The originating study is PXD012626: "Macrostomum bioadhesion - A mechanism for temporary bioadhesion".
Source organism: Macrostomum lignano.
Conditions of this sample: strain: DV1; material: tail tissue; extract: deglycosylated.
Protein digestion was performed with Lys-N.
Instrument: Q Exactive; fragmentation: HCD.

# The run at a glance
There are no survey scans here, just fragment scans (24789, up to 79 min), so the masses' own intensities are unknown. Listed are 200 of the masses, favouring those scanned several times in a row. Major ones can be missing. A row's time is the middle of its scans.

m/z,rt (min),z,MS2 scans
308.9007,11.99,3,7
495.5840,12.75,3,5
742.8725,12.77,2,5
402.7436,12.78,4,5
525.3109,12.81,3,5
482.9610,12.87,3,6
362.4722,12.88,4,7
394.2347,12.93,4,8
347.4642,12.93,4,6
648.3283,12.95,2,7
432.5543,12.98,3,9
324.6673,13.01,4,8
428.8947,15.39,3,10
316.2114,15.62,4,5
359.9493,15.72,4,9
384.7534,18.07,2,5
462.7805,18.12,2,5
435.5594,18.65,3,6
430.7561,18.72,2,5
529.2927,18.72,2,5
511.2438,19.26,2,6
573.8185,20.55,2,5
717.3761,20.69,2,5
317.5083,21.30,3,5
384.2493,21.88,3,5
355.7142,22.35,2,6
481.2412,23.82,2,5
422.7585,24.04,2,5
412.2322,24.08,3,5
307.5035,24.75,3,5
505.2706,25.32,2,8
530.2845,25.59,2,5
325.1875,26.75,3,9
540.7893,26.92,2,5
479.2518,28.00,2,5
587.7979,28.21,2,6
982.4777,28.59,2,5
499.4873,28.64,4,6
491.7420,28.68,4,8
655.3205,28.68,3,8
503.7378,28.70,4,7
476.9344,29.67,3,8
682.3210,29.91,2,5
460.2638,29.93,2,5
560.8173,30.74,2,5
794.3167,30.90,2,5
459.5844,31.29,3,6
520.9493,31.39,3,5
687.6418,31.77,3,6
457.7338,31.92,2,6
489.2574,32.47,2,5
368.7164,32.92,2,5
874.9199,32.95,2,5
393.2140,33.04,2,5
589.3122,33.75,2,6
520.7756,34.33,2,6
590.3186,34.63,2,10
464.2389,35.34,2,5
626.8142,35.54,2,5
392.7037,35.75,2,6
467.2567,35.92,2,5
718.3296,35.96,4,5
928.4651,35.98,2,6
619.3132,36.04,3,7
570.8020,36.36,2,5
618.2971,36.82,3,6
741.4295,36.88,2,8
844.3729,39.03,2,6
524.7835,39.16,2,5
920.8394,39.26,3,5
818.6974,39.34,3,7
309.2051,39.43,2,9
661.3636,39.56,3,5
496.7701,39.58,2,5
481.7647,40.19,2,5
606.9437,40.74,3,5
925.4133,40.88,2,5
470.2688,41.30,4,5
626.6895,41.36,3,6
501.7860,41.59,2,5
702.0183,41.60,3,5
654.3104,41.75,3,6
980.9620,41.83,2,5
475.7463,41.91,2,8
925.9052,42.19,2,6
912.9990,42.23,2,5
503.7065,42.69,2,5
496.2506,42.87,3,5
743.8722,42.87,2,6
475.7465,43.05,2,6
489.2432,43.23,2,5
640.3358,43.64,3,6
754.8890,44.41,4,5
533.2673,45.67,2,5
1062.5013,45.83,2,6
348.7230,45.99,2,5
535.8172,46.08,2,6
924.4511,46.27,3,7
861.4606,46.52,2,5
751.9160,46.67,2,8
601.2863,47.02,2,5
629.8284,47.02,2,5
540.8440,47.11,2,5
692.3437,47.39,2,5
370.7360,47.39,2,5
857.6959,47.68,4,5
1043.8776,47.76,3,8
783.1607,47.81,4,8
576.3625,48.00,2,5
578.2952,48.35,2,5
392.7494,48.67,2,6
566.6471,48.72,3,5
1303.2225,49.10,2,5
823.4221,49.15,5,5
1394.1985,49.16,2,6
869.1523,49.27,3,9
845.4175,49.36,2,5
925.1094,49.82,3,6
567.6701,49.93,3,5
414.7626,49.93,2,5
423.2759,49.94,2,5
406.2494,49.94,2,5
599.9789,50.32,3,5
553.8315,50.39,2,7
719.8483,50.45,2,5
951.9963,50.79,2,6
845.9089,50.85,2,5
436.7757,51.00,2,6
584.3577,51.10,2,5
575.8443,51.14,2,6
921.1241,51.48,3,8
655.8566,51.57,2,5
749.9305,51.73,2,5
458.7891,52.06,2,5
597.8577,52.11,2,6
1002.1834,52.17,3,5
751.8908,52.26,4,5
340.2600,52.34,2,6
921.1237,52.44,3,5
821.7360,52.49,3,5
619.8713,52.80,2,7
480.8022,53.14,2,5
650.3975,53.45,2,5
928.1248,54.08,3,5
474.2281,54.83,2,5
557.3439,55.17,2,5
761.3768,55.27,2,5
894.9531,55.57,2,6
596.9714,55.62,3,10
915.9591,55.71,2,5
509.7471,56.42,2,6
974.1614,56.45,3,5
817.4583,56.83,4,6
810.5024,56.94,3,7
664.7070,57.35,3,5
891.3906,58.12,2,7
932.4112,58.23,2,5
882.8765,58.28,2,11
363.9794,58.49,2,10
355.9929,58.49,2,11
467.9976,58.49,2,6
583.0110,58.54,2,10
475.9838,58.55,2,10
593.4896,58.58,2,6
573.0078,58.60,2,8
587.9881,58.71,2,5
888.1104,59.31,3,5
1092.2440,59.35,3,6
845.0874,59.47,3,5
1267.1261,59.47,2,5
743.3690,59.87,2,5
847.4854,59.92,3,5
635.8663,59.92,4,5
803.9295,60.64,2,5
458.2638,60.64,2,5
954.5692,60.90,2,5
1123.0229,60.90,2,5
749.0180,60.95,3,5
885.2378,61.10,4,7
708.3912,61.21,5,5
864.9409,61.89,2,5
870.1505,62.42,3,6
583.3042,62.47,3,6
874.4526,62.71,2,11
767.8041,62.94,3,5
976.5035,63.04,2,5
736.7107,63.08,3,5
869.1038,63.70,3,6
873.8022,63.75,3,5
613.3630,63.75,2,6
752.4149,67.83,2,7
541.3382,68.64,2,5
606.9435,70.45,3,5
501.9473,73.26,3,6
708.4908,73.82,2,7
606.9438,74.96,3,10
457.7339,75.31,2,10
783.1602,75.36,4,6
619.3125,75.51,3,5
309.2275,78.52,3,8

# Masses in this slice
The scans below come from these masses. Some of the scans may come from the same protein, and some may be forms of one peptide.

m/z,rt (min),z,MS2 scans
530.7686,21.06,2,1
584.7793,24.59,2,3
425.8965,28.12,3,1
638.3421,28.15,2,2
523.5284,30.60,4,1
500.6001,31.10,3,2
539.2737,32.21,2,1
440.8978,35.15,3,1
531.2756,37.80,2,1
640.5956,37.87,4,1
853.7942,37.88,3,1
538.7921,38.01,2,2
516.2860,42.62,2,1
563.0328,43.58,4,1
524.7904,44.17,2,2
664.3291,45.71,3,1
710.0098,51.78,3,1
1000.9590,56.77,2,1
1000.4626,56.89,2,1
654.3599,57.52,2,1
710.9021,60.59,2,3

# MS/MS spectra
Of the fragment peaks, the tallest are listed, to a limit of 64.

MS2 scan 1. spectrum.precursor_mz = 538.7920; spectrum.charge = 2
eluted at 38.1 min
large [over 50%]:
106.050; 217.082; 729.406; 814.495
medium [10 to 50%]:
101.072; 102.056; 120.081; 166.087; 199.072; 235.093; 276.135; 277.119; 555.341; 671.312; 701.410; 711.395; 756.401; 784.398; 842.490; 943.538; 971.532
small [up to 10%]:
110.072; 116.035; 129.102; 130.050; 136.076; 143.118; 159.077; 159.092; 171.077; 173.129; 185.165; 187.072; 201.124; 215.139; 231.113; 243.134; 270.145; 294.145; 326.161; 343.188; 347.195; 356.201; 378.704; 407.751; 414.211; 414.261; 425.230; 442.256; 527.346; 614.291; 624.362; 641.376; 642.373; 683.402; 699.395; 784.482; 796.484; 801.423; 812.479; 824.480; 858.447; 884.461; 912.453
Annotation: 106.05 [y1 +S], 235.09 [y2 +E], 343.19 [b2 +WR], 442.26 [b3 +V], 555.34 [b4 +I], 642.37 [b5 +S], 729.41 [b6 +S], 842.49 [b7 +I], 971.53 [b8 +E], 217.08 [y2-H2O], 326.16 [b2-NH3], 425.23 [b3-NH3], 624.36 [b5-H2O], 711.40 [b6-H2O], 356.20 [b6-H2O(2+)], 824.48 [b7-H2O], 414.26 [a3], 527.35 [a4], 701.41 [a6], 814.50 [a7], 943.54 [a8], 173.13 [internal IS-CO], 201.12 [internal IS], 215.14 [internal IE-CO], 243.13 [internal IE], 102.06 [E immonium], 159.09 [W immonium]
Sequences that fit: {"WRVISSIES": "99%"}
Protein: 14_3_3 domain-containing protein (A0A1I8IT57)

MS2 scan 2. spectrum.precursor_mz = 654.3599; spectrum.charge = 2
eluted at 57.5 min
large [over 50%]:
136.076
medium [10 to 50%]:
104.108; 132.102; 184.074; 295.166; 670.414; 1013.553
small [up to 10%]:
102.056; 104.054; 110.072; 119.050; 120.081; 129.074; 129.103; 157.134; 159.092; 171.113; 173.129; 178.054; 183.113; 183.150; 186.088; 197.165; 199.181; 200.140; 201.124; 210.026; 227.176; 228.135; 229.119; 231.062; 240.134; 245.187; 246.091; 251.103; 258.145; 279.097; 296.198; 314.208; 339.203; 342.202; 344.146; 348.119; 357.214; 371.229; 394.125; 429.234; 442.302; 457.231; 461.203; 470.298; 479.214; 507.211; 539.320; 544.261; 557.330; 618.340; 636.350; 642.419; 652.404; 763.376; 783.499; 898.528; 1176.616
Annotation: 132.10 [y1 +L], 295.17 [y2 +Y], 258.15 [b2 +KE], 357.21 [b3 +V], 470.30 [b4 +L], 557.33 [b5 +S], 670.41 [b6 +L], 783.50 [b7 +L], 898.53 [b8 +D], 1013.55 [b9 +D], 1176.62 [b10 +Y], 507.21 [y4-H2O], 240.13 [b2-H2O], 339.20 [b3-H2O], 539.32 [b5-H2O], 652.40 [b6-H2O], 442.30 [a4], 642.42 [a6], 173.13 [internal LS-CO], 183.11 [internal LS-H2O], 199.18 [internal LL-CO], 201.12 [internal LS], 227.18 [internal LL], 229.12 [internal EV], 231.06 [internal DD], 251.10 [internal DY-CO], 279.10 [internal DY], 296.20 [internal LSL-H2O], 314.21 [internal LSL], 342.20 [internal EVL], 344.15 [internal LDD], 394.13 [internal DDY], 429.23 [internal EVLS], 457.23 [internal LLDD], 102.06 [E immonium], 136.08 [Y immonium]
Sequences that fit: {"KEVLSLLDDYL": "99%"}
Protein: 14_3_3 domain-containing protein (A0A1I8IT57)

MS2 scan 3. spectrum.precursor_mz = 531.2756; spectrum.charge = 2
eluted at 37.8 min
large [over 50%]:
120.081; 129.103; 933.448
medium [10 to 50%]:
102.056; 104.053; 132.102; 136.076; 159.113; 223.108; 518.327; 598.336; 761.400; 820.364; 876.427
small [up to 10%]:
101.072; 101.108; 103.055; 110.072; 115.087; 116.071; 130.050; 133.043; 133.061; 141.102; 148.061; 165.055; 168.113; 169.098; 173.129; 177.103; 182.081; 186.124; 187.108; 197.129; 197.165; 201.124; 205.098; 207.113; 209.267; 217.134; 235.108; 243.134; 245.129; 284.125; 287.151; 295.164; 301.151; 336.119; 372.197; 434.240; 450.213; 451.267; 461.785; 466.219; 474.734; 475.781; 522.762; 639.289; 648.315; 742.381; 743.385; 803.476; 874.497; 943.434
Annotation: 132.10 [y1 +L], 295.16 [y2 +Y], 451.27 [y3 +R], 598.34 [y4 +F], 761.40 [y5 +Y], 876.43 [y6 +D], 933.45 [y7 +G], 186.12 [b2 +KG], 301.15 [b3 +D], 434.24 [y3-NH3], 168.11 [b2-H2O], 169.10 [b2-NH3], 284.13 [b3-NH3], 101.11 [a1], 522.76 [prec-NH3(2+)], 336.12 [internal GDY], 120.08 [F immonium], 136.08 [Y immonium]
Sequences that fit: {"KGDYFRYL": "99%"}
Protein: 14_3_3 domain-containing protein (A0A1I8IT57)

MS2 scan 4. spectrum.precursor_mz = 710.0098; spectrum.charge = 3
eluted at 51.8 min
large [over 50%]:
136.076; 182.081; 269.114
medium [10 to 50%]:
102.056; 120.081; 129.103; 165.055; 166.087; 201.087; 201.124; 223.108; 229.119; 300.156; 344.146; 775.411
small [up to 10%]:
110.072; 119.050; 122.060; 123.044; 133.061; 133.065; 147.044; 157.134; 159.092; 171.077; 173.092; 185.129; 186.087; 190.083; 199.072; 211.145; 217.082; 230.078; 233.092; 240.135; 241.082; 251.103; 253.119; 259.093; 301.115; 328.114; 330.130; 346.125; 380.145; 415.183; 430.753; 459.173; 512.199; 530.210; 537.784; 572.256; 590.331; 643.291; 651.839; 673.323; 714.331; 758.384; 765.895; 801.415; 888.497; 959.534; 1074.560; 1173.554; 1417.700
Annotation: 182.08 [y1 +Y], 269.11 [y2 +S], 129.10 [b2(2+) +KK], 590.33 [b5 +AFD], 775.41 [b7 +NA], 888.50 [b8 +I], 959.53 [b9 +A], 1074.56 [b10 +D], 537.78 [b10(2+)], 651.84 [b12(2+) +LD], 1417.70 [b13 +D], 765.90 [b14(2+) +L], 801.42 [b15(2+) +A], 251.10 [y2-H2O], 380.15 [y3-H2O], 758.38 [b7-NH3], 157.13 [internal AI-CO], 173.09 [internal AE-CO], 185.13 [internal AI], 186.09 [internal NA], 199.07 [internal ES-H2O], 201.09 [internal AE], 201.12 [internal DL-CO], 217.08 [internal ES], 229.12 [internal DL], 230.08 [internal DN], 241.08 [internal EE-H2O], 259.09 [internal EE], 300.16 [internal IAD], 301.12 [internal DNA], 328.11 [internal EES-H2O], 330.13 [internal AEE], 344.15 [internal DLD], 346.13 [internal EES], 415.18 [internal ADLD], 459.17 [internal DLDD], 102.06 [E immonium], 120.08 [F immonium], 136.08 [Y immonium]
Sequences that fit: {"KKAFDNAIADLDDLAEESY": "99%"}
Protein: 14_3_3 domain-containing protein (A0A1I8IT57)

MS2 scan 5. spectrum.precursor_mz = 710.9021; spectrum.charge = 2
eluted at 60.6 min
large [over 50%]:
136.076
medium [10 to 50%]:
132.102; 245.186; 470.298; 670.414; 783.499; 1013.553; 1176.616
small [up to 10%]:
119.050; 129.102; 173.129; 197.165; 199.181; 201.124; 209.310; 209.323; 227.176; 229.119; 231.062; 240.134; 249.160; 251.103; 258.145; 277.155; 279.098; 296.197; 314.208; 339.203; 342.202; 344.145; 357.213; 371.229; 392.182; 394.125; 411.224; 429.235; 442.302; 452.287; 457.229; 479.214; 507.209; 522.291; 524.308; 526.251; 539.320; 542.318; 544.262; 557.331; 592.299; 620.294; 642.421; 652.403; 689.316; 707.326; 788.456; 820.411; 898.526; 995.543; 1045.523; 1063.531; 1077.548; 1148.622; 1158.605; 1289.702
Compared with scan 2, the neutral mass is about 113.08 Da heavier. Recurring here: that scan's b4, b5, b6, b7, b8, b9, b10 and y1.
Annotation: 132.10 [y1 +I], 245.19 [y2 +L], 258.15 [b2 +KE], 357.21 [b3 +V], 470.30 [b4 +L], 557.33 [b5 +S], 670.41 [b6 +L], 783.50 [b7 +L], 898.53 [b8 +D], 1013.55 [b9 +D], 1176.62 [b10 +Y], 1289.70 [b11 +L], 227.18 [y2-H2O], 620.29 [y5-H2O], 240.13 [b2-H2O], 339.20 [b3-H2O], 452.29 [b4-H2O], 539.32 [b5-H2O], 652.40 [b6-H2O], 995.54 [b9-H2O], 1158.61 [b10-H2O], 442.30 [a4], 642.42 [a6], 1148.62 [a10], 173.13 [internal LS-CO], 201.12 [internal LS], 229.12 [internal EV], 231.06 [internal DD], 249.16 [internal YL-CO], 251.10 [internal DY-CO], 277.16 [internal YL], 279.10 [internal DY], 296.20 [internal LSL-H2O], 314.21 [internal LSL], 342.20 [internal EVL], 344.15 [internal LDD], 392.18 [internal DYL], 394.13 [internal DDY], 429.24 [internal EVLS], 457.23 [internal LLDD], 507.21 [internal LDDY], 136.08 [Y immonium]
Sequences that fit: {"KEVLSLLDDYLI": "99%"}
Protein: 14_3_3 domain-containing protein (A0A1I8IT57)

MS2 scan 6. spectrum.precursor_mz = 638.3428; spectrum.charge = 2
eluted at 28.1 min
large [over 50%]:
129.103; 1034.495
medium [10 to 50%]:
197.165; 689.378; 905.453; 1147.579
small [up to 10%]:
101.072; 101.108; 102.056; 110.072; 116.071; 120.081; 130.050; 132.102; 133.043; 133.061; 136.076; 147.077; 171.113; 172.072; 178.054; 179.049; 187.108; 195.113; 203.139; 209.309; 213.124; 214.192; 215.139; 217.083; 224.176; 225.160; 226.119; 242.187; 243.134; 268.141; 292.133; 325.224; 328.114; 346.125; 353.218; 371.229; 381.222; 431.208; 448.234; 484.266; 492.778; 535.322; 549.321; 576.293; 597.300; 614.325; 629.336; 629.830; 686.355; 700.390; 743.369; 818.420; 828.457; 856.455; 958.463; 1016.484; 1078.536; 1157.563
Annotation: 179.05 [y1 +C(+57.02)], 292.13 [y2 +I], 448.23 [y3 +R], 576.29 [y4 +Q], 689.38 [y5 +L], 818.42 [y6 +E], 905.45 [y7 +S], 1034.50 [y8 +E], 1147.58 [y9 +I], 242.19 [b2 +KI], 371.23 [b3 +E], 700.39 [b6 +SEL], 492.78 [b8(2+) +QR], 549.32 [b9(2+) +I], 431.21 [y3-NH3], 1016.48 [y8-H2O], 224.18 [b2-H2O], 225.16 [b2-NH3], 353.22 [b3-H2O], 484.27 [b8-NH3(2+)], 101.11 [a1], 214.19 [a2], 629.34 [prec-H2O(2+)], 629.83 [prec-NH3(2+)], 215.14 [internal IE-CO], 217.08 [internal ES], 243.13 [internal IE], 328.11 [internal ESE-H2O], 346.13 [internal ESE], 101.07 [Q immonium], 102.06 [E immonium], 133.04 [C(cam) immonium]
Sequences that fit: {"KIESELQRIC(+57.02)": "99%"}
Protein: 14_3_3 domain-containing protein (A0A1I8IT57)

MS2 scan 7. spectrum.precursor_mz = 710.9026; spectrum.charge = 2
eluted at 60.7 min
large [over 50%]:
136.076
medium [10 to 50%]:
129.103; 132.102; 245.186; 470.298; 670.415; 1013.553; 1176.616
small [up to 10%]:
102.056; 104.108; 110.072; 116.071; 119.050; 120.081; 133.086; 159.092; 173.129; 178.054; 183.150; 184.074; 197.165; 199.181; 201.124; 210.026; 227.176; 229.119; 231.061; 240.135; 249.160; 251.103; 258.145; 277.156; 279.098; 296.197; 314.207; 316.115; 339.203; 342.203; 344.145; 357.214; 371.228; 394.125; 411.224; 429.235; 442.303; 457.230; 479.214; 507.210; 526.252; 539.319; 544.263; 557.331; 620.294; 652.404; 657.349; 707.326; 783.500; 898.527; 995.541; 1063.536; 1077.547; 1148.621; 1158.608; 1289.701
Same precursor as scan 5 and at about the same time. The peaks in common include scan 5's b6, b7, b8, b9, b10, b11, y1 and y2.
Annotation: 132.10 [y1 +I], 245.19 [y2 +L], 258.15 [b2 +KE], 357.21 [b3 +V], 470.30 [b4 +L], 557.33 [b5 +S], 670.42 [b6 +L], 783.50 [b7 +L], 898.53 [b8 +D], 1013.55 [b9 +D], 1176.62 [b10 +Y], 1289.70 [b11 +L], 227.18 [y2-H2O], 620.29 [y5-H2O], 240.14 [b2-H2O], 339.20 [b3-H2O], 539.32 [b5-H2O], 652.40 [b6-H2O], 995.54 [b9-H2O], 1158.61 [b10-H2O], 442.30 [a4], 1148.62 [a10], 173.13 [internal LS-CO], 201.12 [internal LS], 229.12 [internal EV], 231.06 [internal DD], 249.16 [internal YL-CO], 251.10 [internal DY-CO], 277.16 [internal YL], 279.10 [internal DY], 296.20 [internal LSL-H2O], 314.21 [internal LSL], 342.20 [internal EVL], 344.15 [internal LDD], 394.13 [internal DDY], 429.24 [internal EVLS], 457.23 [internal LLDD], 507.21 [internal LDDY], 102.06 [E immonium], 136.08 [Y immonium]
Sequences that fit: {"KEVLSLLDDYLI": "99%"}
Protein: 14_3_3 domain-containing protein (A0A1I8IT57)

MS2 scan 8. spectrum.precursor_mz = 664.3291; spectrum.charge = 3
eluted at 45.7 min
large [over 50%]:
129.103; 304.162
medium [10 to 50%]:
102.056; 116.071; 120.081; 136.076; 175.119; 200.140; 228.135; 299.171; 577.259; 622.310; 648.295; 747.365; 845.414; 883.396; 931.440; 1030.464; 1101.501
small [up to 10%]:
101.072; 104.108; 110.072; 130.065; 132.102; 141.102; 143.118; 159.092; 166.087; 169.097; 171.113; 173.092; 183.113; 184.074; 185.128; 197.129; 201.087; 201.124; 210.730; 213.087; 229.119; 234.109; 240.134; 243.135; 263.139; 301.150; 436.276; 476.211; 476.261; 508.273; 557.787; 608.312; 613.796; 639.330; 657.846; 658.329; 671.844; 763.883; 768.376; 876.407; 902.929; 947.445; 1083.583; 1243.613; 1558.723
Annotation: 175.12 [y1 +R], 304.16 [y2 +E], 476.21 [y4 +GD], 577.26 [y5 +T], 648.30 [y6 +A], 747.37 [y7 +V], 876.41 [y8 +E], 947.45 [y9 +A], 763.88 [y13(2+)], 845.41 [y14(2+) +Y], 902.93 [y15(2+) +D], 931.44 [y16(2+) +G], 301.15 [b3 +KGD], 557.79 [b9(2+)], 1243.61 [b10 +E], 622.31 [b10(2+)], 671.84 [b11(2+) +V], 169.10 [b2-NH3], 613.80 [b10-NH3(2+)], 143.12 [internal VA-CO], 171.11 [internal VA], 173.09 [internal AT], 185.13 [internal LA], 201.09 [internal AE], 201.12 [internal EV-CO], 229.12 [internal EV], 102.06 [E immonium], 120.08 [F immonium], 136.08 [Y immonium]
Sequences that fit: {"KGDYFRYLAEVATGDER isolated at M+1": "99%"}
Protein: 14_3_3 domain-containing protein (A0A1I8IT57)

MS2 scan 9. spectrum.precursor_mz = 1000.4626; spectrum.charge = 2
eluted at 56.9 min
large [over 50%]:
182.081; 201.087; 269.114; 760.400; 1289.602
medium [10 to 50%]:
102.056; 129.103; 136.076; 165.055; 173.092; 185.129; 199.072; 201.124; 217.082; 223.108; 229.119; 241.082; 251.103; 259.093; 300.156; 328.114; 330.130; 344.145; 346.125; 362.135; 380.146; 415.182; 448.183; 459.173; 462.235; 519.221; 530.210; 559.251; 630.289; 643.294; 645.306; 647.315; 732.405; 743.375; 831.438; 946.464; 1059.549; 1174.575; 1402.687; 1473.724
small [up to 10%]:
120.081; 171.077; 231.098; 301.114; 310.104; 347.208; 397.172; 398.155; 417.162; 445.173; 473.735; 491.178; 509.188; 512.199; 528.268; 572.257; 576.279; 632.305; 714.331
Against scan 4, the neutral mass is about 128.10 Da lighter. Recurring here: that scan's y1 and y2. Moved by the same mass: scan 4's b5 to 462.24 (b4 here), b7 to 647.32 (b6 here), b8 to 760.40 (b7 here), b9 to 831.44 (b8 here), b10 to 946.46 (b9 here).
Annotation: 182.08 [y1 +Y], 269.11 [y2 +S], 398.16 [y3 +E], 347.21 [b3 +KAF], 462.24 [b4 +D], 576.28 [b5 +N], 647.32 [b6 +A], 760.40 [b7 +I], 831.44 [b8 +A], 946.46 [b9 +D], 473.74 [b9(2+)], 1059.55 [b10 +L], 1174.58 [b11 +D], 1289.60 [b12 +D], 645.31 [b12(2+)], 1402.69 [b13 +L], 1473.72 [b14 +A], 251.10 [y2-H2O], 380.15 [y3-H2O], 509.19 [y4-H2O], 559.25 [b5-NH3], 630.29 [b6-NH3], 743.38 [b7-NH3], 732.41 [a7], 173.09 [internal AE-CO], 185.13 [internal AI], 199.07 [internal ES-H2O], 201.09 [internal AE], 201.12 [internal DL-CO], 217.08 [internal ES], 229.12 [internal DL], 231.10 [internal EE-CO], 241.08 [internal EE-H2O], 259.09 [internal EE], 300.16 [internal IAD], 301.11 [internal DNA], 328.11 [internal EES-H2O], 330.13 [internal AEE], 344.15 [internal DLD], 346.13 [internal EES], 415.18 [internal ADLD], 417.16 [internal AEES], 448.18 [internal AFDN], 459.17 [internal DLDD], 102.06 [E immonium], 120.08 [F immonium], 136.08 [Y immonium]
Sequences that fit: {"KAFDNAIADLDDLAEESY": "99%"}
Protein: 14_3_3 domain-containing protein (A0A1I8IT57)

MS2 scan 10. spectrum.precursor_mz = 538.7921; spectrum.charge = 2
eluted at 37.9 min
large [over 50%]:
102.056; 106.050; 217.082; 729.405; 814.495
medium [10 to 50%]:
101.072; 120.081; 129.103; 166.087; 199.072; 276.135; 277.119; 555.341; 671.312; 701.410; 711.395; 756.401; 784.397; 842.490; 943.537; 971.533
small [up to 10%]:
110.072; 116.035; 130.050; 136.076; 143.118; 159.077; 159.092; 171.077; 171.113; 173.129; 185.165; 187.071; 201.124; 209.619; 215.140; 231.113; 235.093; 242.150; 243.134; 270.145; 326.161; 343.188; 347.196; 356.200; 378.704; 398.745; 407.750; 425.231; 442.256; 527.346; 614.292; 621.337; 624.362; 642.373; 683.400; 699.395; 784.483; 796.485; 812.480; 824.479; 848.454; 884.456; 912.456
The same precursor as scan 1 and at about the same time. The peaks in common include scan 1's b3, b4, b5, b6, b7, b8, y1 and y2.
Annotation: 106.05 [y1 +S], 235.09 [y2 +E], 343.19 [b2 +WR], 442.26 [b3 +V], 555.34 [b4 +I], 642.37 [b5 +S], 729.41 [b6 +S], 842.49 [b7 +I], 971.53 [b8 +E], 217.08 [y2-H2O], 326.16 [b2-NH3], 425.23 [b3-NH3], 624.36 [b5-H2O], 711.40 [b6-H2O], 356.20 [b6-H2O(2+)], 824.48 [b7-H2O], 527.35 [a4], 701.41 [a6], 814.50 [a7], 943.54 [a8], 173.13 [internal IS-CO], 201.12 [internal IS], 215.14 [internal IE-CO], 243.13 [internal IE], 102.06 [E immonium], 159.09 [W immonium]
Sequences that fit: {"WRVISSIES": "99%"}
Protein: 14_3_3 domain-containing protein (A0A1I8IT57)

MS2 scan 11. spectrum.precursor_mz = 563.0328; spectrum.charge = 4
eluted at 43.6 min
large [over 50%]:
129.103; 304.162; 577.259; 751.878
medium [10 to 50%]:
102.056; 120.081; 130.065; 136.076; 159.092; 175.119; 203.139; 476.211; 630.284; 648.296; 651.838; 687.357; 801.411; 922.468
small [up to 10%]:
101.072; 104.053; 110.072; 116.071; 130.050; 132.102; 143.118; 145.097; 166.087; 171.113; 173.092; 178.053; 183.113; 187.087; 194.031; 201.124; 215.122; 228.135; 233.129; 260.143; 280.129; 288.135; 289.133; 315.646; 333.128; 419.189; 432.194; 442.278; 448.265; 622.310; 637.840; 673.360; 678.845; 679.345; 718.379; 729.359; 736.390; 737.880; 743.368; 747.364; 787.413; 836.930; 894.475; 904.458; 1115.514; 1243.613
Annotation: 175.12 [y1 +R], 304.16 [y2 +E], 419.19 [y3 +D], 476.21 [y4 +G], 577.26 [y5 +T], 289.13 [y5(2+)], 648.30 [y6 +A], 747.36 [y7 +V], 260.14 [b2 +KM], 651.84 [b10(2+)], 687.36 [b11(2+) +A], 751.88 [b12(2+) +E], 801.41 [b13(2+) +V], 836.93 [b14(2+) +A], 280.13 [y5-H2O(2+)], 630.28 [y6-H2O], 315.65 [y6-H2O(2+)], 729.36 [y7-H2O], 678.85 [b11-NH3(2+)], 743.37 [b12-NH3(2+)], 143.12 [internal VA-CO], 145.10 [internal AT-CO], 171.11 [internal VA], 173.09 [internal AT], 432.19 [internal MKGD], 102.06 [E immonium], 104.05 [M immonium], 120.08 [F immonium], 136.08 [Y immonium], 679.35 [b11-NH3(2+) iso1]
Sequences that fit: {"KMKGDYFRYLAEVATGDER": "99%"}
Protein: 14_3_3 domain-containing protein (A0A1I8IT57)

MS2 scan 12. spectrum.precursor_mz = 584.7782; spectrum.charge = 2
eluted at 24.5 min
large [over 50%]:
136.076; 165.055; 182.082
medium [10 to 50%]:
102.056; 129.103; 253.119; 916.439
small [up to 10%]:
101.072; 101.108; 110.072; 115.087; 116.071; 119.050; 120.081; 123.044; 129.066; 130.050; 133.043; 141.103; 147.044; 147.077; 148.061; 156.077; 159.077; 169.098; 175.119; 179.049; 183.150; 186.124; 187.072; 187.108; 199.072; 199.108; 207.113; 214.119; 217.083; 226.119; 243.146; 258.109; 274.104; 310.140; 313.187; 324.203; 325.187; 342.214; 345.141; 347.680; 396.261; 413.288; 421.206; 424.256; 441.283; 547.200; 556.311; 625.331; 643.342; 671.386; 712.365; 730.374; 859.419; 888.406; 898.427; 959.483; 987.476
Annotation: 182.08 [y1 +Y], 253.12 [y2 +A], 310.14 [y3 +G], 243.15 [b2 +KN], 342.21 [b3 +V], 441.28 [b4 +V], 556.31 [b5 +D], 643.34 [b6 +S], 730.37 [b7 +S], 859.42 [b8 +E], 916.44 [b9 +G], 987.48 [b10 +A], 226.12 [b2-NH3], 324.20 [b3-H2O], 325.19 [b3-NH3], 424.26 [b4-NH3], 625.33 [b6-H2O], 712.37 [b7-H2O], 421.21 [b8-H2O(2+)], 898.43 [b9-H2O], 101.11 [a1], 413.29 [a4], 959.48 [a10], 101.07 [internal GA-CO], 129.07 [internal GA], 159.08 [internal EG-CO], 186.12 [internal NV-CO], 187.07 [internal EG], 199.07 [internal SE-H2O], 214.12 [internal NV], 217.08 [internal SE], 258.11 [internal EGA], 274.10 [internal SEG], 313.19 [internal NVV], 345.14 [internal SEGA], 102.06 [E immonium], 136.08 [Y immonium]
Sequences that fit: {"KNVVDSSEGAY": "99%"}
Protein: 14_3_3 domain-containing protein (A0A1I8IT57)

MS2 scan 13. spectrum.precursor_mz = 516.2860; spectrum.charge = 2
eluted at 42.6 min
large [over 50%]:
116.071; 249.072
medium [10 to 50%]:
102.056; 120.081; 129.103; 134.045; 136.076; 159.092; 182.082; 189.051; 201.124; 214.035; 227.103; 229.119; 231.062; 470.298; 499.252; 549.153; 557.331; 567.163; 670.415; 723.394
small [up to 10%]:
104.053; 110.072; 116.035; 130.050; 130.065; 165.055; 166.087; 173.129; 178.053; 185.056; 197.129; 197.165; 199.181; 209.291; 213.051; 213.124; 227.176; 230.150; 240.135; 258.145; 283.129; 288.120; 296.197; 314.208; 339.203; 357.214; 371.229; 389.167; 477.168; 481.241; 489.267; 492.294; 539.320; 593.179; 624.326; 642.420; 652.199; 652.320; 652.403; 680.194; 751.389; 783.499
Relative to scan 2, this peptide measures about 276.15 Da lighter. The peaks in common include scan 2's b2, b3, b4, b5, b6 and b7.
Annotation: 134.05 [y1 +D], 249.07 [y2 +D], 258.15 [b2 +KE], 357.21 [b3 +V], 470.30 [b4 +L], 557.33 [b5 +S], 670.42 [b6 +L], 783.50 [b7 +L], 116.04 [y1-H2O], 231.06 [y2-H2O], 240.14 [b2-H2O], 339.20 [b3-H2O], 539.32 [b5-H2O], 652.40 [b6-H2O], 230.15 [a2], 642.42 [a6], 296.20 [internal LSL-H2O], 314.21 [internal LSL], 102.06 [E immonium]
Sequences that fit: {"KEVLSLLDD": "99%"}
Protein: 14_3_3 domain-containing protein (A0A1I8IT57)

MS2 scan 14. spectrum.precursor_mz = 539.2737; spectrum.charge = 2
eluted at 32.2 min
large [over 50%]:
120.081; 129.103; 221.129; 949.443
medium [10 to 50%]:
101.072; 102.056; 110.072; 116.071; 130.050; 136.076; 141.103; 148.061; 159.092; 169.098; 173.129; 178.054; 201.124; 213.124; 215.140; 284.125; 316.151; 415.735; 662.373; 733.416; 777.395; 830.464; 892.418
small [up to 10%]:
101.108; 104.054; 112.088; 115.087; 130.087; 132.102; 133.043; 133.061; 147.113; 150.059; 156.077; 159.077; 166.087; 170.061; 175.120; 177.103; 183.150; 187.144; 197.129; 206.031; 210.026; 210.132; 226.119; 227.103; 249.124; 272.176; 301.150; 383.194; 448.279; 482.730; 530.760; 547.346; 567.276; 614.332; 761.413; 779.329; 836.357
Annotation: 132.10 [y1 +L], 614.33 [y4 +YRY], 777.40 [y5 +Y], 892.42 [y6 +D], 949.44 [y7 +G], 301.15 [b3 +KGD], 169.10 [b2-NH3], 284.13 [b3-NH3], 101.11 [a1], 530.76 [prec-NH3(2+)], 112.09 [R-NH3 immonium], 136.08 [Y immonium]
Sequences that fit: {"KGDYYRYL": "99%"}
Protein: 14_3_3 domain-containing protein (A0A1I8IT57)

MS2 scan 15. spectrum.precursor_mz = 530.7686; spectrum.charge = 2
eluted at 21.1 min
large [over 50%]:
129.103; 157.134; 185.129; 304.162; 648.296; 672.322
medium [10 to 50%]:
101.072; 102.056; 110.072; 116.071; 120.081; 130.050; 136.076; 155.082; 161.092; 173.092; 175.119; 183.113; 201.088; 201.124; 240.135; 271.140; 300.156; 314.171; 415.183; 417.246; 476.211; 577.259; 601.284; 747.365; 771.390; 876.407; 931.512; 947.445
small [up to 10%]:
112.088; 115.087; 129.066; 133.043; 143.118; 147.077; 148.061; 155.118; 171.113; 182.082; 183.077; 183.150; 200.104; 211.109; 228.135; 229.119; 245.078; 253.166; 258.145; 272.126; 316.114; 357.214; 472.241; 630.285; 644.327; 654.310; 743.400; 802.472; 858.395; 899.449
Relative to scan 11, this peptide measures about 1188.58 Da lighter. The peaks in common include scan 11's y1, y2, y4, y5, y6 and y7.
Annotation: 175.12 [y1 +R], 304.16 [y2 +E], 476.21 [y4 +GD], 577.26 [y5 +T], 648.30 [y6 +A], 747.37 [y7 +V], 876.41 [y8 +E], 947.45 [y9 +A], 185.13 [b2 +LA], 314.17 [b3 +E], 630.29 [y6-H2O], 858.40 [y8-H2O], 157.13 [a2], 143.12 [internal VA-CO], 155.08 [internal AT-H2O], 171.11 [internal VA], 173.09 [internal AT], 183.08 [internal AE-H2O], 201.09 [internal AE], 201.12 [internal EV-CO], 211.11 [internal EV-H2O], 229.12 [internal EV], 245.08 [internal DE], 300.16 [internal AEV], 102.06 [E immonium], 112.09 [R-NH3 immonium]
Sequences that fit: {"LAEVATGDER": "99%"}
Protein: 14_3_3 domain-containing protein (A0A1I8IT57)

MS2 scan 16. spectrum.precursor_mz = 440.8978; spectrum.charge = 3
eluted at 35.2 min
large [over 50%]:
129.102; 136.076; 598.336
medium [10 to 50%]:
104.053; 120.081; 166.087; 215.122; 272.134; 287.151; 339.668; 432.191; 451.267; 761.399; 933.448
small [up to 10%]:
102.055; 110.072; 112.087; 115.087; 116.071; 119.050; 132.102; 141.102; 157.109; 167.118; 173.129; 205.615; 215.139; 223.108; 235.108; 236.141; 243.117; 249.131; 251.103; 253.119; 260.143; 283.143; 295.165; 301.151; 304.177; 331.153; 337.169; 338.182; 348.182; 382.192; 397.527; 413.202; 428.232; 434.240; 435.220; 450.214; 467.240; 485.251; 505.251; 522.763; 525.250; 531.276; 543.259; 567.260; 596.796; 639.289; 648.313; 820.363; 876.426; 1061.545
Against scan 3, this peptide measures about 259.13 Da heavier. The peaks in common include scan 3's y1, y2, y3, y4, y5, y6 and y7.
Annotation: 132.10 [y1 +L], 295.17 [y2 +Y], 451.27 [y3 +R], 598.34 [y4 +F], 761.40 [y5 +Y], 876.43 [y6 +D], 933.45 [y7 +G], 1061.55 [y8 +K], 531.28 [y8(2+)], 596.80 [y9(2+) +M], 260.14 [b2 +KM], 434.24 [y3-NH3], 522.76 [y8-NH3(2+)], 243.12 [b2-NH3], 428.23 [b4-NH3], 543.26 [b5-NH3], 272.13 [b5-NH3(2+)], 505.25 [b8-NH3(2+)], 435.22 [prec-NH3(3+)], 301.15 [internal KGD], 304.18 [internal FR], 432.19 [internal MKGD], 467.24 [internal YFR], 104.05 [M immonium], 112.09 [R-NH3 immonium], 120.08 [F immonium], 136.08 [Y immonium]
Sequences that fit: {"KMKGDYFRYL": "99%"}
Protein: 14_3_3 domain-containing protein (A0A1I8IT57)

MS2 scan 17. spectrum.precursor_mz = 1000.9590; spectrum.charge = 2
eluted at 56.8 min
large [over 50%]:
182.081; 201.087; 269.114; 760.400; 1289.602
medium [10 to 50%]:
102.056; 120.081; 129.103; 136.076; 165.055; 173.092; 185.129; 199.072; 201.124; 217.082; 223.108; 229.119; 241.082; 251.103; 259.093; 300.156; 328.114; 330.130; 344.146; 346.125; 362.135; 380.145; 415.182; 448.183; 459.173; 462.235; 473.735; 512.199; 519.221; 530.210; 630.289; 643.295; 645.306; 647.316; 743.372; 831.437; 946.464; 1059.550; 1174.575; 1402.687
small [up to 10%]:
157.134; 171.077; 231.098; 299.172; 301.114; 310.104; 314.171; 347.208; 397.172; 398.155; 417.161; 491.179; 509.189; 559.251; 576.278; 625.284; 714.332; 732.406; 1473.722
Annotation: 182.08 [y1 +Y], 269.11 [y2 +S], 398.16 [y3 +E], 347.21 [b3 +KAF], 462.24 [b4 +D], 576.28 [b5 +N], 647.32 [b6 +A], 760.40 [b7 +I], 831.44 [b8 +A], 946.46 [b9 +D], 473.74 [b9(2+)], 1059.55 [b10 +L], 1174.58 [b11 +D], 1289.60 [b12 +D], 645.31 [b12(2+)], 1402.69 [b13 +L], 1473.72 [b14 +A], 251.10 [y2-H2O], 380.15 [y3-H2O], 509.19 [y4-H2O], 559.25 [b5-NH3], 630.29 [b6-NH3], 743.37 [b7-NH3], 732.41 [a7], 157.13 [internal AI-CO], 173.09 [internal AE-CO], 185.13 [internal AI], 199.07 [internal ES-H2O], 201.09 [internal AE], 201.12 [internal DL-CO], 217.08 [internal ES], 229.12 [internal DL], 231.10 [internal EE-CO], 241.08 [internal EE-H2O], 259.09 [internal EE], 299.17 [internal NAI], 300.16 [internal IAD], 301.11 [internal DNA], 314.17 [internal LAE], 328.11 [internal EES-H2O], 330.13 [internal AEE], 344.15 [internal DLD], 346.13 [internal EES], 415.18 [internal ADLD], 417.16 [internal AEES], 448.18 [internal AFDN], 459.17 [internal DLDD], 102.06 [E immonium], 120.08 [F immonium], 136.08 [Y immonium]
Sequences that fit: {"KAFDNAIADLDDLAEESY isolated at M+1": "90%"}
Protein: 14_3_3 domain-containing protein (A0A1I8IT57)

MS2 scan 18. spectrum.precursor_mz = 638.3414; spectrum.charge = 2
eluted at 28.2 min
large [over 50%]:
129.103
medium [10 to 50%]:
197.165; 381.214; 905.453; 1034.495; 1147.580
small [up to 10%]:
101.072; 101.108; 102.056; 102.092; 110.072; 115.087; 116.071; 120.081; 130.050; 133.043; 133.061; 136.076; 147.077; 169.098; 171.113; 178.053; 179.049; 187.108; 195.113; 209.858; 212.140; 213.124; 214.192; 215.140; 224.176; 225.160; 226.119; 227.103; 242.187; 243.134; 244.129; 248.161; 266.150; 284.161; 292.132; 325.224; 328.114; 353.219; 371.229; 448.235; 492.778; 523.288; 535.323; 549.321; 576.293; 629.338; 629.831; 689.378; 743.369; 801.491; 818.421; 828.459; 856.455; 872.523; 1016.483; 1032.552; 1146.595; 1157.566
The same precursor as scan 6 and at about the same time. Shared peaks include scan 6's y2, y3, y4, y5, y6, y7, y8 and y9.
Annotation: 179.05 [y1 +C(+57.02)], 292.13 [y2 +I], 448.24 [y3 +R], 576.29 [y4 +Q], 689.38 [y5 +L], 818.42 [y6 +E], 905.45 [y7 +S], 1034.50 [y8 +E], 1147.58 [y9 +I], 242.19 [b2 +KI], 371.23 [b3 +E], 492.78 [b8(2+)], 549.32 [b9(2+) +I], 1016.48 [y8-H2O], 224.18 [b2-H2O], 225.16 [b2-NH3], 353.22 [b3-H2O], 101.11 [a1], 214.19 [a2], 629.34 [prec-H2O(2+)], 629.83 [prec-NH3(2+)], 215.14 [internal IE-CO], 243.13 [internal IE], 101.07 [Q immonium], 102.06 [E immonium], 133.04 [C(cam) immonium]
Sequences that fit: {"KIESELQRIC(+57.02)": "99%"}
Protein: 14_3_3 domain-containing protein (A0A1I8IT57)

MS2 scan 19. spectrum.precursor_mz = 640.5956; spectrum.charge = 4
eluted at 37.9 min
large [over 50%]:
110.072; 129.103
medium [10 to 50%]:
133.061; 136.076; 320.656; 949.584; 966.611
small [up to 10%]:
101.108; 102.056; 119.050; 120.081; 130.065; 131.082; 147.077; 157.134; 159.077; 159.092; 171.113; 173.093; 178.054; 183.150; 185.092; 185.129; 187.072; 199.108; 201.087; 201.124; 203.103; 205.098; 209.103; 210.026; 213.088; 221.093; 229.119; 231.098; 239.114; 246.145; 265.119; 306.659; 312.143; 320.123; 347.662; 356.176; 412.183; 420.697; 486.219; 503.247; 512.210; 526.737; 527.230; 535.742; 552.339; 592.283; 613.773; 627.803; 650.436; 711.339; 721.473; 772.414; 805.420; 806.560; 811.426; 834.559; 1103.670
Annotation: 133.06 [y1 +N], 246.15 [y2 +L], 966.61 [y9], 1103.67 [y10 +H], 552.34 [y10(2+)], 503.25 [b5], 320.66 [b6(2+) +H], 711.34 [b7 +A], 356.18 [b7(2+)], 420.70 [b8(2+) +E], 535.74 [b10(2+) +TE], 592.28 [b11(2+) +L], 627.80 [b12(2+) +A], 229.12 [y2-NH3], 949.58 [y9-NH3], 199.11 [b2-NH3], 486.22 [b5-NH3], 312.14 [b6-NH3(2+)], 347.66 [b7-NH3(2+)], 412.18 [b8-NH3(2+)], 526.74 [b10-H2O(2+)], 527.23 [b10-NH3(2+)], 101.11 [a1], 131.08 [internal SA-CO], 157.13 [internal LA-CO], 159.08 [internal SA], 171.11 [internal LG], 173.09 [internal AT], 185.09 [internal TT-H2O], 185.13 [internal LA], 201.09 [internal AE], 203.10 [internal TT], 209.10 [internal HA], 213.09 [internal ET-H2O], 231.10 [internal ET], 239.11 [internal TH], 650.44 [internal PIRLGL], 102.06 [E immonium], 110.07 [H immonium]
Sequences that fit: {"KSATDHAETELATTHPIRLGLALN": "90%"}
Protein: 14_3_3 domain-containing protein (A0A1I8IT57)

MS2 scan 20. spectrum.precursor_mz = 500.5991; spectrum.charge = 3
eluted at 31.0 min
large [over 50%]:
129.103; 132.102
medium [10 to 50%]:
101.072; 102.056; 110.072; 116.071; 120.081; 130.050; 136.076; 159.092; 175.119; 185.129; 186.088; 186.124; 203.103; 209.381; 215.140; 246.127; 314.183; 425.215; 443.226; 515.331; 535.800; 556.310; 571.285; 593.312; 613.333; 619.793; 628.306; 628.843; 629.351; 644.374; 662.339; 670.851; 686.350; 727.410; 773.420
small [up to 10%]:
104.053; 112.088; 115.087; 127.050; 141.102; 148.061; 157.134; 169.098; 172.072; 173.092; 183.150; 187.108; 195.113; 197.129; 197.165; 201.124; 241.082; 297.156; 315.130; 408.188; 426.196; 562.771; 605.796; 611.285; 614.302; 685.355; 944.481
Annotation: 132.10 [y1 +L], 515.33 [y4 +RNL], 644.37 [y5 +E], 773.42 [y6 +E], 944.48 [y8 +GN], 686.35 [y12(2+)], 186.12 [b2 +KG], 314.18 [b3 +Q], 443.23 [b4 +E], 556.31 [b5 +L], 613.33 [b6 +G], 571.29 [b10(2+)], 628.31 [b11(2+) +N], 169.10 [b2-NH3], 297.16 [b3-NH3], 425.22 [b4-H2O], 426.20 [b4-NH3], 562.77 [b10-NH3(2+)], 619.79 [b11-NH3(2+)], 315.13 [internal GQE], 101.07 [Q immonium], 102.06 [E immonium], 112.09 [R-NH3 immonium]
Sequences that fit: {"KGQELGNEERNLL": "99%"}
Protein: 14_3_3 domain-containing protein (A0A1I8IT57)

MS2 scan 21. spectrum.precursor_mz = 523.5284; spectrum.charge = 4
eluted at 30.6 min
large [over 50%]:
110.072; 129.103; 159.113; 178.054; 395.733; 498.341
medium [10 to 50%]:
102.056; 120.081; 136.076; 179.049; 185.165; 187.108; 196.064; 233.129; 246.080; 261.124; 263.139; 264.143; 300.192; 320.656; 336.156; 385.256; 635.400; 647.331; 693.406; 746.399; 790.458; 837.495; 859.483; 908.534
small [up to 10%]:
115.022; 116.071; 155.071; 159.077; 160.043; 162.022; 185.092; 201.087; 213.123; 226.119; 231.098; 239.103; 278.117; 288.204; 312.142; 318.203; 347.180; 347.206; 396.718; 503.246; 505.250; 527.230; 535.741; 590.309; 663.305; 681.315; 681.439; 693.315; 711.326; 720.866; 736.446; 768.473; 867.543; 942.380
Relative to scan 19, this peptide measures about 468.27 Da lighter. The peaks in common include scan 19's b5, b6(2+) and b10(2+). Moved by the same mass, divided by the ion's charge: scan 19's y9 to 498.34 (y4 here), y10 to 635.40 (y5 here), y10(2+) to 318.20 (y5(2+) here).
Annotation: 288.20 [y2 +RL], 498.34 [y4 +PI], 635.40 [y5 +H], 318.20 [y5(2+)], 736.45 [y6 +T], 837.50 [y7 +T], 908.53 [y8 +A], 503.25 [b5], 320.66 [b6(2+) +H], 535.74 [b10(2+)], 312.14 [b6-NH3(2+)], 527.23 [b10-NH3(2+)], 102.06 [E immonium], 110.07 [H immonium]
Sequences that fit: {"KSATDHAETELATTHPIRL": "99%"}
Protein: 14_3_3 domain-containing protein (A0A1I8IT57)

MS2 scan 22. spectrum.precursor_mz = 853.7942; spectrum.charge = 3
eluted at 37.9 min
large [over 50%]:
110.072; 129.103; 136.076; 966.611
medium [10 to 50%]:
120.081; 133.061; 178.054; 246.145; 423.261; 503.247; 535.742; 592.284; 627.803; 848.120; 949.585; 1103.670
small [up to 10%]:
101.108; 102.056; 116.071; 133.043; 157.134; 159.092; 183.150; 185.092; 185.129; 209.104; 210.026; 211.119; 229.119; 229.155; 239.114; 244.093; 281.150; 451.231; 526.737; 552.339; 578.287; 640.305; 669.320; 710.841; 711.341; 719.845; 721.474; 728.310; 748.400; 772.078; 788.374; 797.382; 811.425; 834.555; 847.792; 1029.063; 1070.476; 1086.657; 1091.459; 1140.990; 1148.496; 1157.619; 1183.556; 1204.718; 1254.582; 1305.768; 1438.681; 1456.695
The same neutral mass as scan 19, at another charge and at about the same time. The peaks in common include scan 19's b10(2+), b11(2+), b12(2+), y1, y2, y9, y10 and y10(2+).
Annotation: 133.06 [y1 +N], 246.15 [y2 +L], 966.61 [y9], 1103.67 [y10 +H], 552.34 [y10(2+)], 1204.72 [y11 +T], 1305.77 [y12 +T], 1029.06 [y19(2+)], 503.25 [b5], 640.31 [b6 +H], 711.34 [b7 +A], 1070.48 [b10 +ETE], 535.74 [b10(2+)], 1183.56 [b11 +L], 592.28 [b11(2+)], 627.80 [b12(2+) +A], 1456.70 [b14 +TT], 797.38 [b15(2+) +H], 1157.62 [b22(2+)], 229.12 [y2-NH3], 949.59 [y9-NH3], 526.74 [b10-H2O(2+)], 669.32 [b13-H2O(2+)], 1438.68 [b14-H2O], 719.85 [b14-H2O(2+)], 788.37 [b15-H2O(2+)], 101.11 [a1], 847.79 [prec-H2O(3+)], 848.12 [prec-NH3(3+)], 157.13 [internal LA-CO], 185.13 [internal LA], 209.10 [internal HA], 211.12 [internal TH-CO], 239.11 [internal TH], 102.06 [E immonium], 110.07 [H immonium]
Sequences that fit: {"KSATDHAETELATTHPIRLGLALN": "90%"}
Protein: 14_3_3 domain-containing protein (A0A1I8IT57)

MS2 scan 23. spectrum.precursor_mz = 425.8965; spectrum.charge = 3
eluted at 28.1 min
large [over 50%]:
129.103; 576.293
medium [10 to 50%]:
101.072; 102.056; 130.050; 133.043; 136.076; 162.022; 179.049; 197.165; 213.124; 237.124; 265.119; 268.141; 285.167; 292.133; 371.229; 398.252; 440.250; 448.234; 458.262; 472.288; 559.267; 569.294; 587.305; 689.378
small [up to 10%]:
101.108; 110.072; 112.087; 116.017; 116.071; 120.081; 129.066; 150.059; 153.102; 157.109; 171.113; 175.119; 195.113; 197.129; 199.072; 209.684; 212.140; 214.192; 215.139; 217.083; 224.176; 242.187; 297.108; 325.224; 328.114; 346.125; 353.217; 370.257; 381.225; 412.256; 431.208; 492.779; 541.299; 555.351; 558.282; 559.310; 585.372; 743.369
Same neutral mass as scan 18, at another charge and at about the same time. Shared peaks include that scan's b2, b3, b8(2+), y1, y2, y3, y4 and y5.
Annotation: 179.05 [y1 +C(+57.02)], 292.13 [y2 +I], 448.23 [y3 +R], 576.29 [y4 +Q], 689.38 [y5 +L], 242.19 [b2 +KI], 371.23 [b3 +E], 458.26 [b4 +S], 587.31 [b5 +E], 492.78 [b8(2+) +LQR], 431.21 [y3-NH3], 558.28 [y4-H2O], 559.27 [y4-NH3], 224.18 [b2-H2O], 353.22 [b3-H2O], 440.25 [b4-H2O], 569.29 [b5-H2O], 101.11 [a1], 214.19 [a2], 559.31 [a5], 199.07 [internal ES-H2O], 217.08 [internal ES], 285.17 [internal QR], 328.11 [internal ESE-H2O], 346.13 [internal ESE], 398.25 [internal LQR], 101.07 [Q immonium], 102.06 [E immonium], 112.09 [R-NH3 immonium], 133.04 [C(cam) immonium]
Sequences that fit: {"KIESELQRIC(+57.02)": "99%"}
Protein: 14_3_3 domain-containing protein (A0A1I8IT57)

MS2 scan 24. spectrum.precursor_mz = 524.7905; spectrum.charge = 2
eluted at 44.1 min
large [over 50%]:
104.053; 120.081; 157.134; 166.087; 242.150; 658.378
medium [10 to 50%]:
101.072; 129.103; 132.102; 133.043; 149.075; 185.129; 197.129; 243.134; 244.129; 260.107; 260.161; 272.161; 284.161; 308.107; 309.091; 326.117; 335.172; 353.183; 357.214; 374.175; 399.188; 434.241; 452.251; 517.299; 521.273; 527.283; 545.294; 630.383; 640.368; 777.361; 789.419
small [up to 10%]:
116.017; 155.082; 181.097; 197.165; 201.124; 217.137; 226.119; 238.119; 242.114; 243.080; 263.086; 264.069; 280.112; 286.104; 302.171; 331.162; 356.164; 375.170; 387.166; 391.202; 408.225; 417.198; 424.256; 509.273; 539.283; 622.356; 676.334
Annotation: 132.10 [y1 +L], 260.16 [y2 +Q], 391.20 [y3 +M], 244.13 [b2 +KD], 331.16 [b3 +S], 545.29 [b5 +TL], 658.38 [b6 +I], 789.42 [b7 +M], 242.15 [y2-H2O], 243.13 [y2-NH3], 374.18 [y3-NH3], 226.12 [b2-H2O], 527.28 [b5-H2O], 640.37 [b6-H2O], 517.30 [a5], 630.38 [a6], 284.16 [internal STL-H2O], 302.17 [internal STL], 417.20 [internal DSTL], 101.07 [Q immonium], 104.05 [M immonium]
Sequences that fit: {"KDSTLIMQL": "99%"}
Protein: 14_3_3 domain-containing protein (A0A1I8IT57)

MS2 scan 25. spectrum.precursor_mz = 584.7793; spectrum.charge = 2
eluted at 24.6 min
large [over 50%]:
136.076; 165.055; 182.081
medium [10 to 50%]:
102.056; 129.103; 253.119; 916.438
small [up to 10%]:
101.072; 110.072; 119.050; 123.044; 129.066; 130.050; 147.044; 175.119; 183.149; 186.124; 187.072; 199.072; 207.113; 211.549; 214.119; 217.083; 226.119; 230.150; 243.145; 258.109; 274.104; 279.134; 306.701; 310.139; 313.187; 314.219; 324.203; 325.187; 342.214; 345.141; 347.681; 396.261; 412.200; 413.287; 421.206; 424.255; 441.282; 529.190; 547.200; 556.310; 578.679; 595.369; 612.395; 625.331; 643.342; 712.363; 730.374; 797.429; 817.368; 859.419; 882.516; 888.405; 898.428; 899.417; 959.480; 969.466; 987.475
Same precursor as scan 12 and at about the same time. The peaks in common include that scan's b6, b7, b8, b9, b10, y1, y2 and y3.
Annotation: 182.08 [y1 +Y], 253.12 [y2 +A], 310.14 [y3 +G], 243.15 [b2 +KN], 342.21 [b3 +V], 441.28 [b4 +V], 556.31 [b5 +D], 643.34 [b6 +S], 730.37 [b7 +S], 859.42 [b8 +E], 916.44 [b9 +G], 987.48 [b10 +A], 226.12 [b2-NH3], 324.20 [b3-H2O], 325.19 [b3-NH3], 424.26 [b4-NH3], 625.33 [b6-H2O], 712.36 [b7-H2O], 421.21 [b8-H2O(2+)], 898.43 [b9-H2O], 899.42 [b9-NH3], 969.47 [b10-H2O], 314.22 [a3], 413.29 [a4], 959.48 [a10], 101.07 [internal GA-CO], 129.07 [internal GA], 186.12 [internal NV-CO], 187.07 [internal EG], 199.07 [internal SE-H2O], 214.12 [internal NV], 217.08 [internal SE], 258.11 [internal EGA], 274.10 [internal SEG], 313.19 [internal NVV], 345.14 [internal SEGA], 102.06 [E immonium], 136.08 [Y immonium]
Sequences that fit: {"KNVVDSSEGAY": "99%"}
Protein: 14_3_3 domain-containing protein (A0A1I8IT57)

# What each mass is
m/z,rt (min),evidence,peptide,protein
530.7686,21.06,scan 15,LAEVATGDER,14_3_3 domain-containing protein (A0A1I8IT57)
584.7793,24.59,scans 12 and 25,KNVVDSSEGAY,14_3_3 domain-containing protein (A0A1I8IT57)
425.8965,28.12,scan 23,KIESELQRIC(+57.02),14_3_3 domain-containing protein (A0A1I8IT57)
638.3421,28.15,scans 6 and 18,KIESELQRIC(+57.02),14_3_3 domain-containing protein (A0A1I8IT57)
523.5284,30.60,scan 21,KSATDHAETELATTHPIRL,14_3_3 domain-containing protein (A0A1I8IT57)
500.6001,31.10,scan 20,KGQELGNEERNLL,14_3_3 domain-containing protein (A0A1I8IT57)
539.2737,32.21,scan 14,KGDYYRYL,14_3_3 domain-containing protein (A0A1I8IT57)
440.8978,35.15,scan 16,KMKGDYFRYL,14_3_3 domain-containing protein (A0A1I8IT57)
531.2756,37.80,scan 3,KGDYFRYL,14_3_3 domain-containing protein (A0A1I8IT57)
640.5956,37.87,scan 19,KSATDHAETELATTHPIRLGLALN,14_3_3 domain-containing protein (A0A1I8IT57)
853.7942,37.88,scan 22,KSATDHAETELATTHPIRLGLALN,14_3_3 domain-containing protein (A0A1I8IT57)
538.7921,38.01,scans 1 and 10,WRVISSIES,14_3_3 domain-containing protein (A0A1I8IT57)
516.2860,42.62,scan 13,KEVLSLLDD,14_3_3 domain-containing protein (A0A1I8IT57)
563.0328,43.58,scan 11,KMKGDYFRYLAEVATGDER,14_3_3 domain-containing protein (A0A1I8IT57)
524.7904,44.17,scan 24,KDSTLIMQL,14_3_3 domain-containing protein (A0A1I8IT57)
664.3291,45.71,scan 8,KGDYFRYLAEVATGDER isolated at M+1,14_3_3 domain-containing protein (A0A1I8IT57)
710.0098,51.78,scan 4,KKAFDNAIADLDDLAEESY,14_3_3 domain-containing protein (A0A1I8IT57)
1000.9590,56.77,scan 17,KAFDNAIADLDDLAEESY isolated at M+1,14_3_3 domain-containing protein (A0A1I8IT57)
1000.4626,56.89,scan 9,KAFDNAIADLDDLAEESY,14_3_3 domain-containing protein (A0A1I8IT57)
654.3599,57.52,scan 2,KEVLSLLDDYL,14_3_3 domain-containing protein (A0A1I8IT57)
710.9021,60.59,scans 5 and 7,KEVLSLLDDYLI,14_3_3 domain-containing protein (A0A1I8IT57)

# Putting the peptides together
- Scans 1, 2, 3, 4, 5, 6, 7, 8, 9, 10, 11, 12, 13, 14, 15, 16, 17, 18, 19, 20, 21, 22, 23, 24 and 25: 18 peptides of 14_3_3 domain-containing protein (A0A1I8IT57). These scans cover residues 46-58, 73-81, 99-120, 134-187, 207-234 and 264-271 of its 367 residues.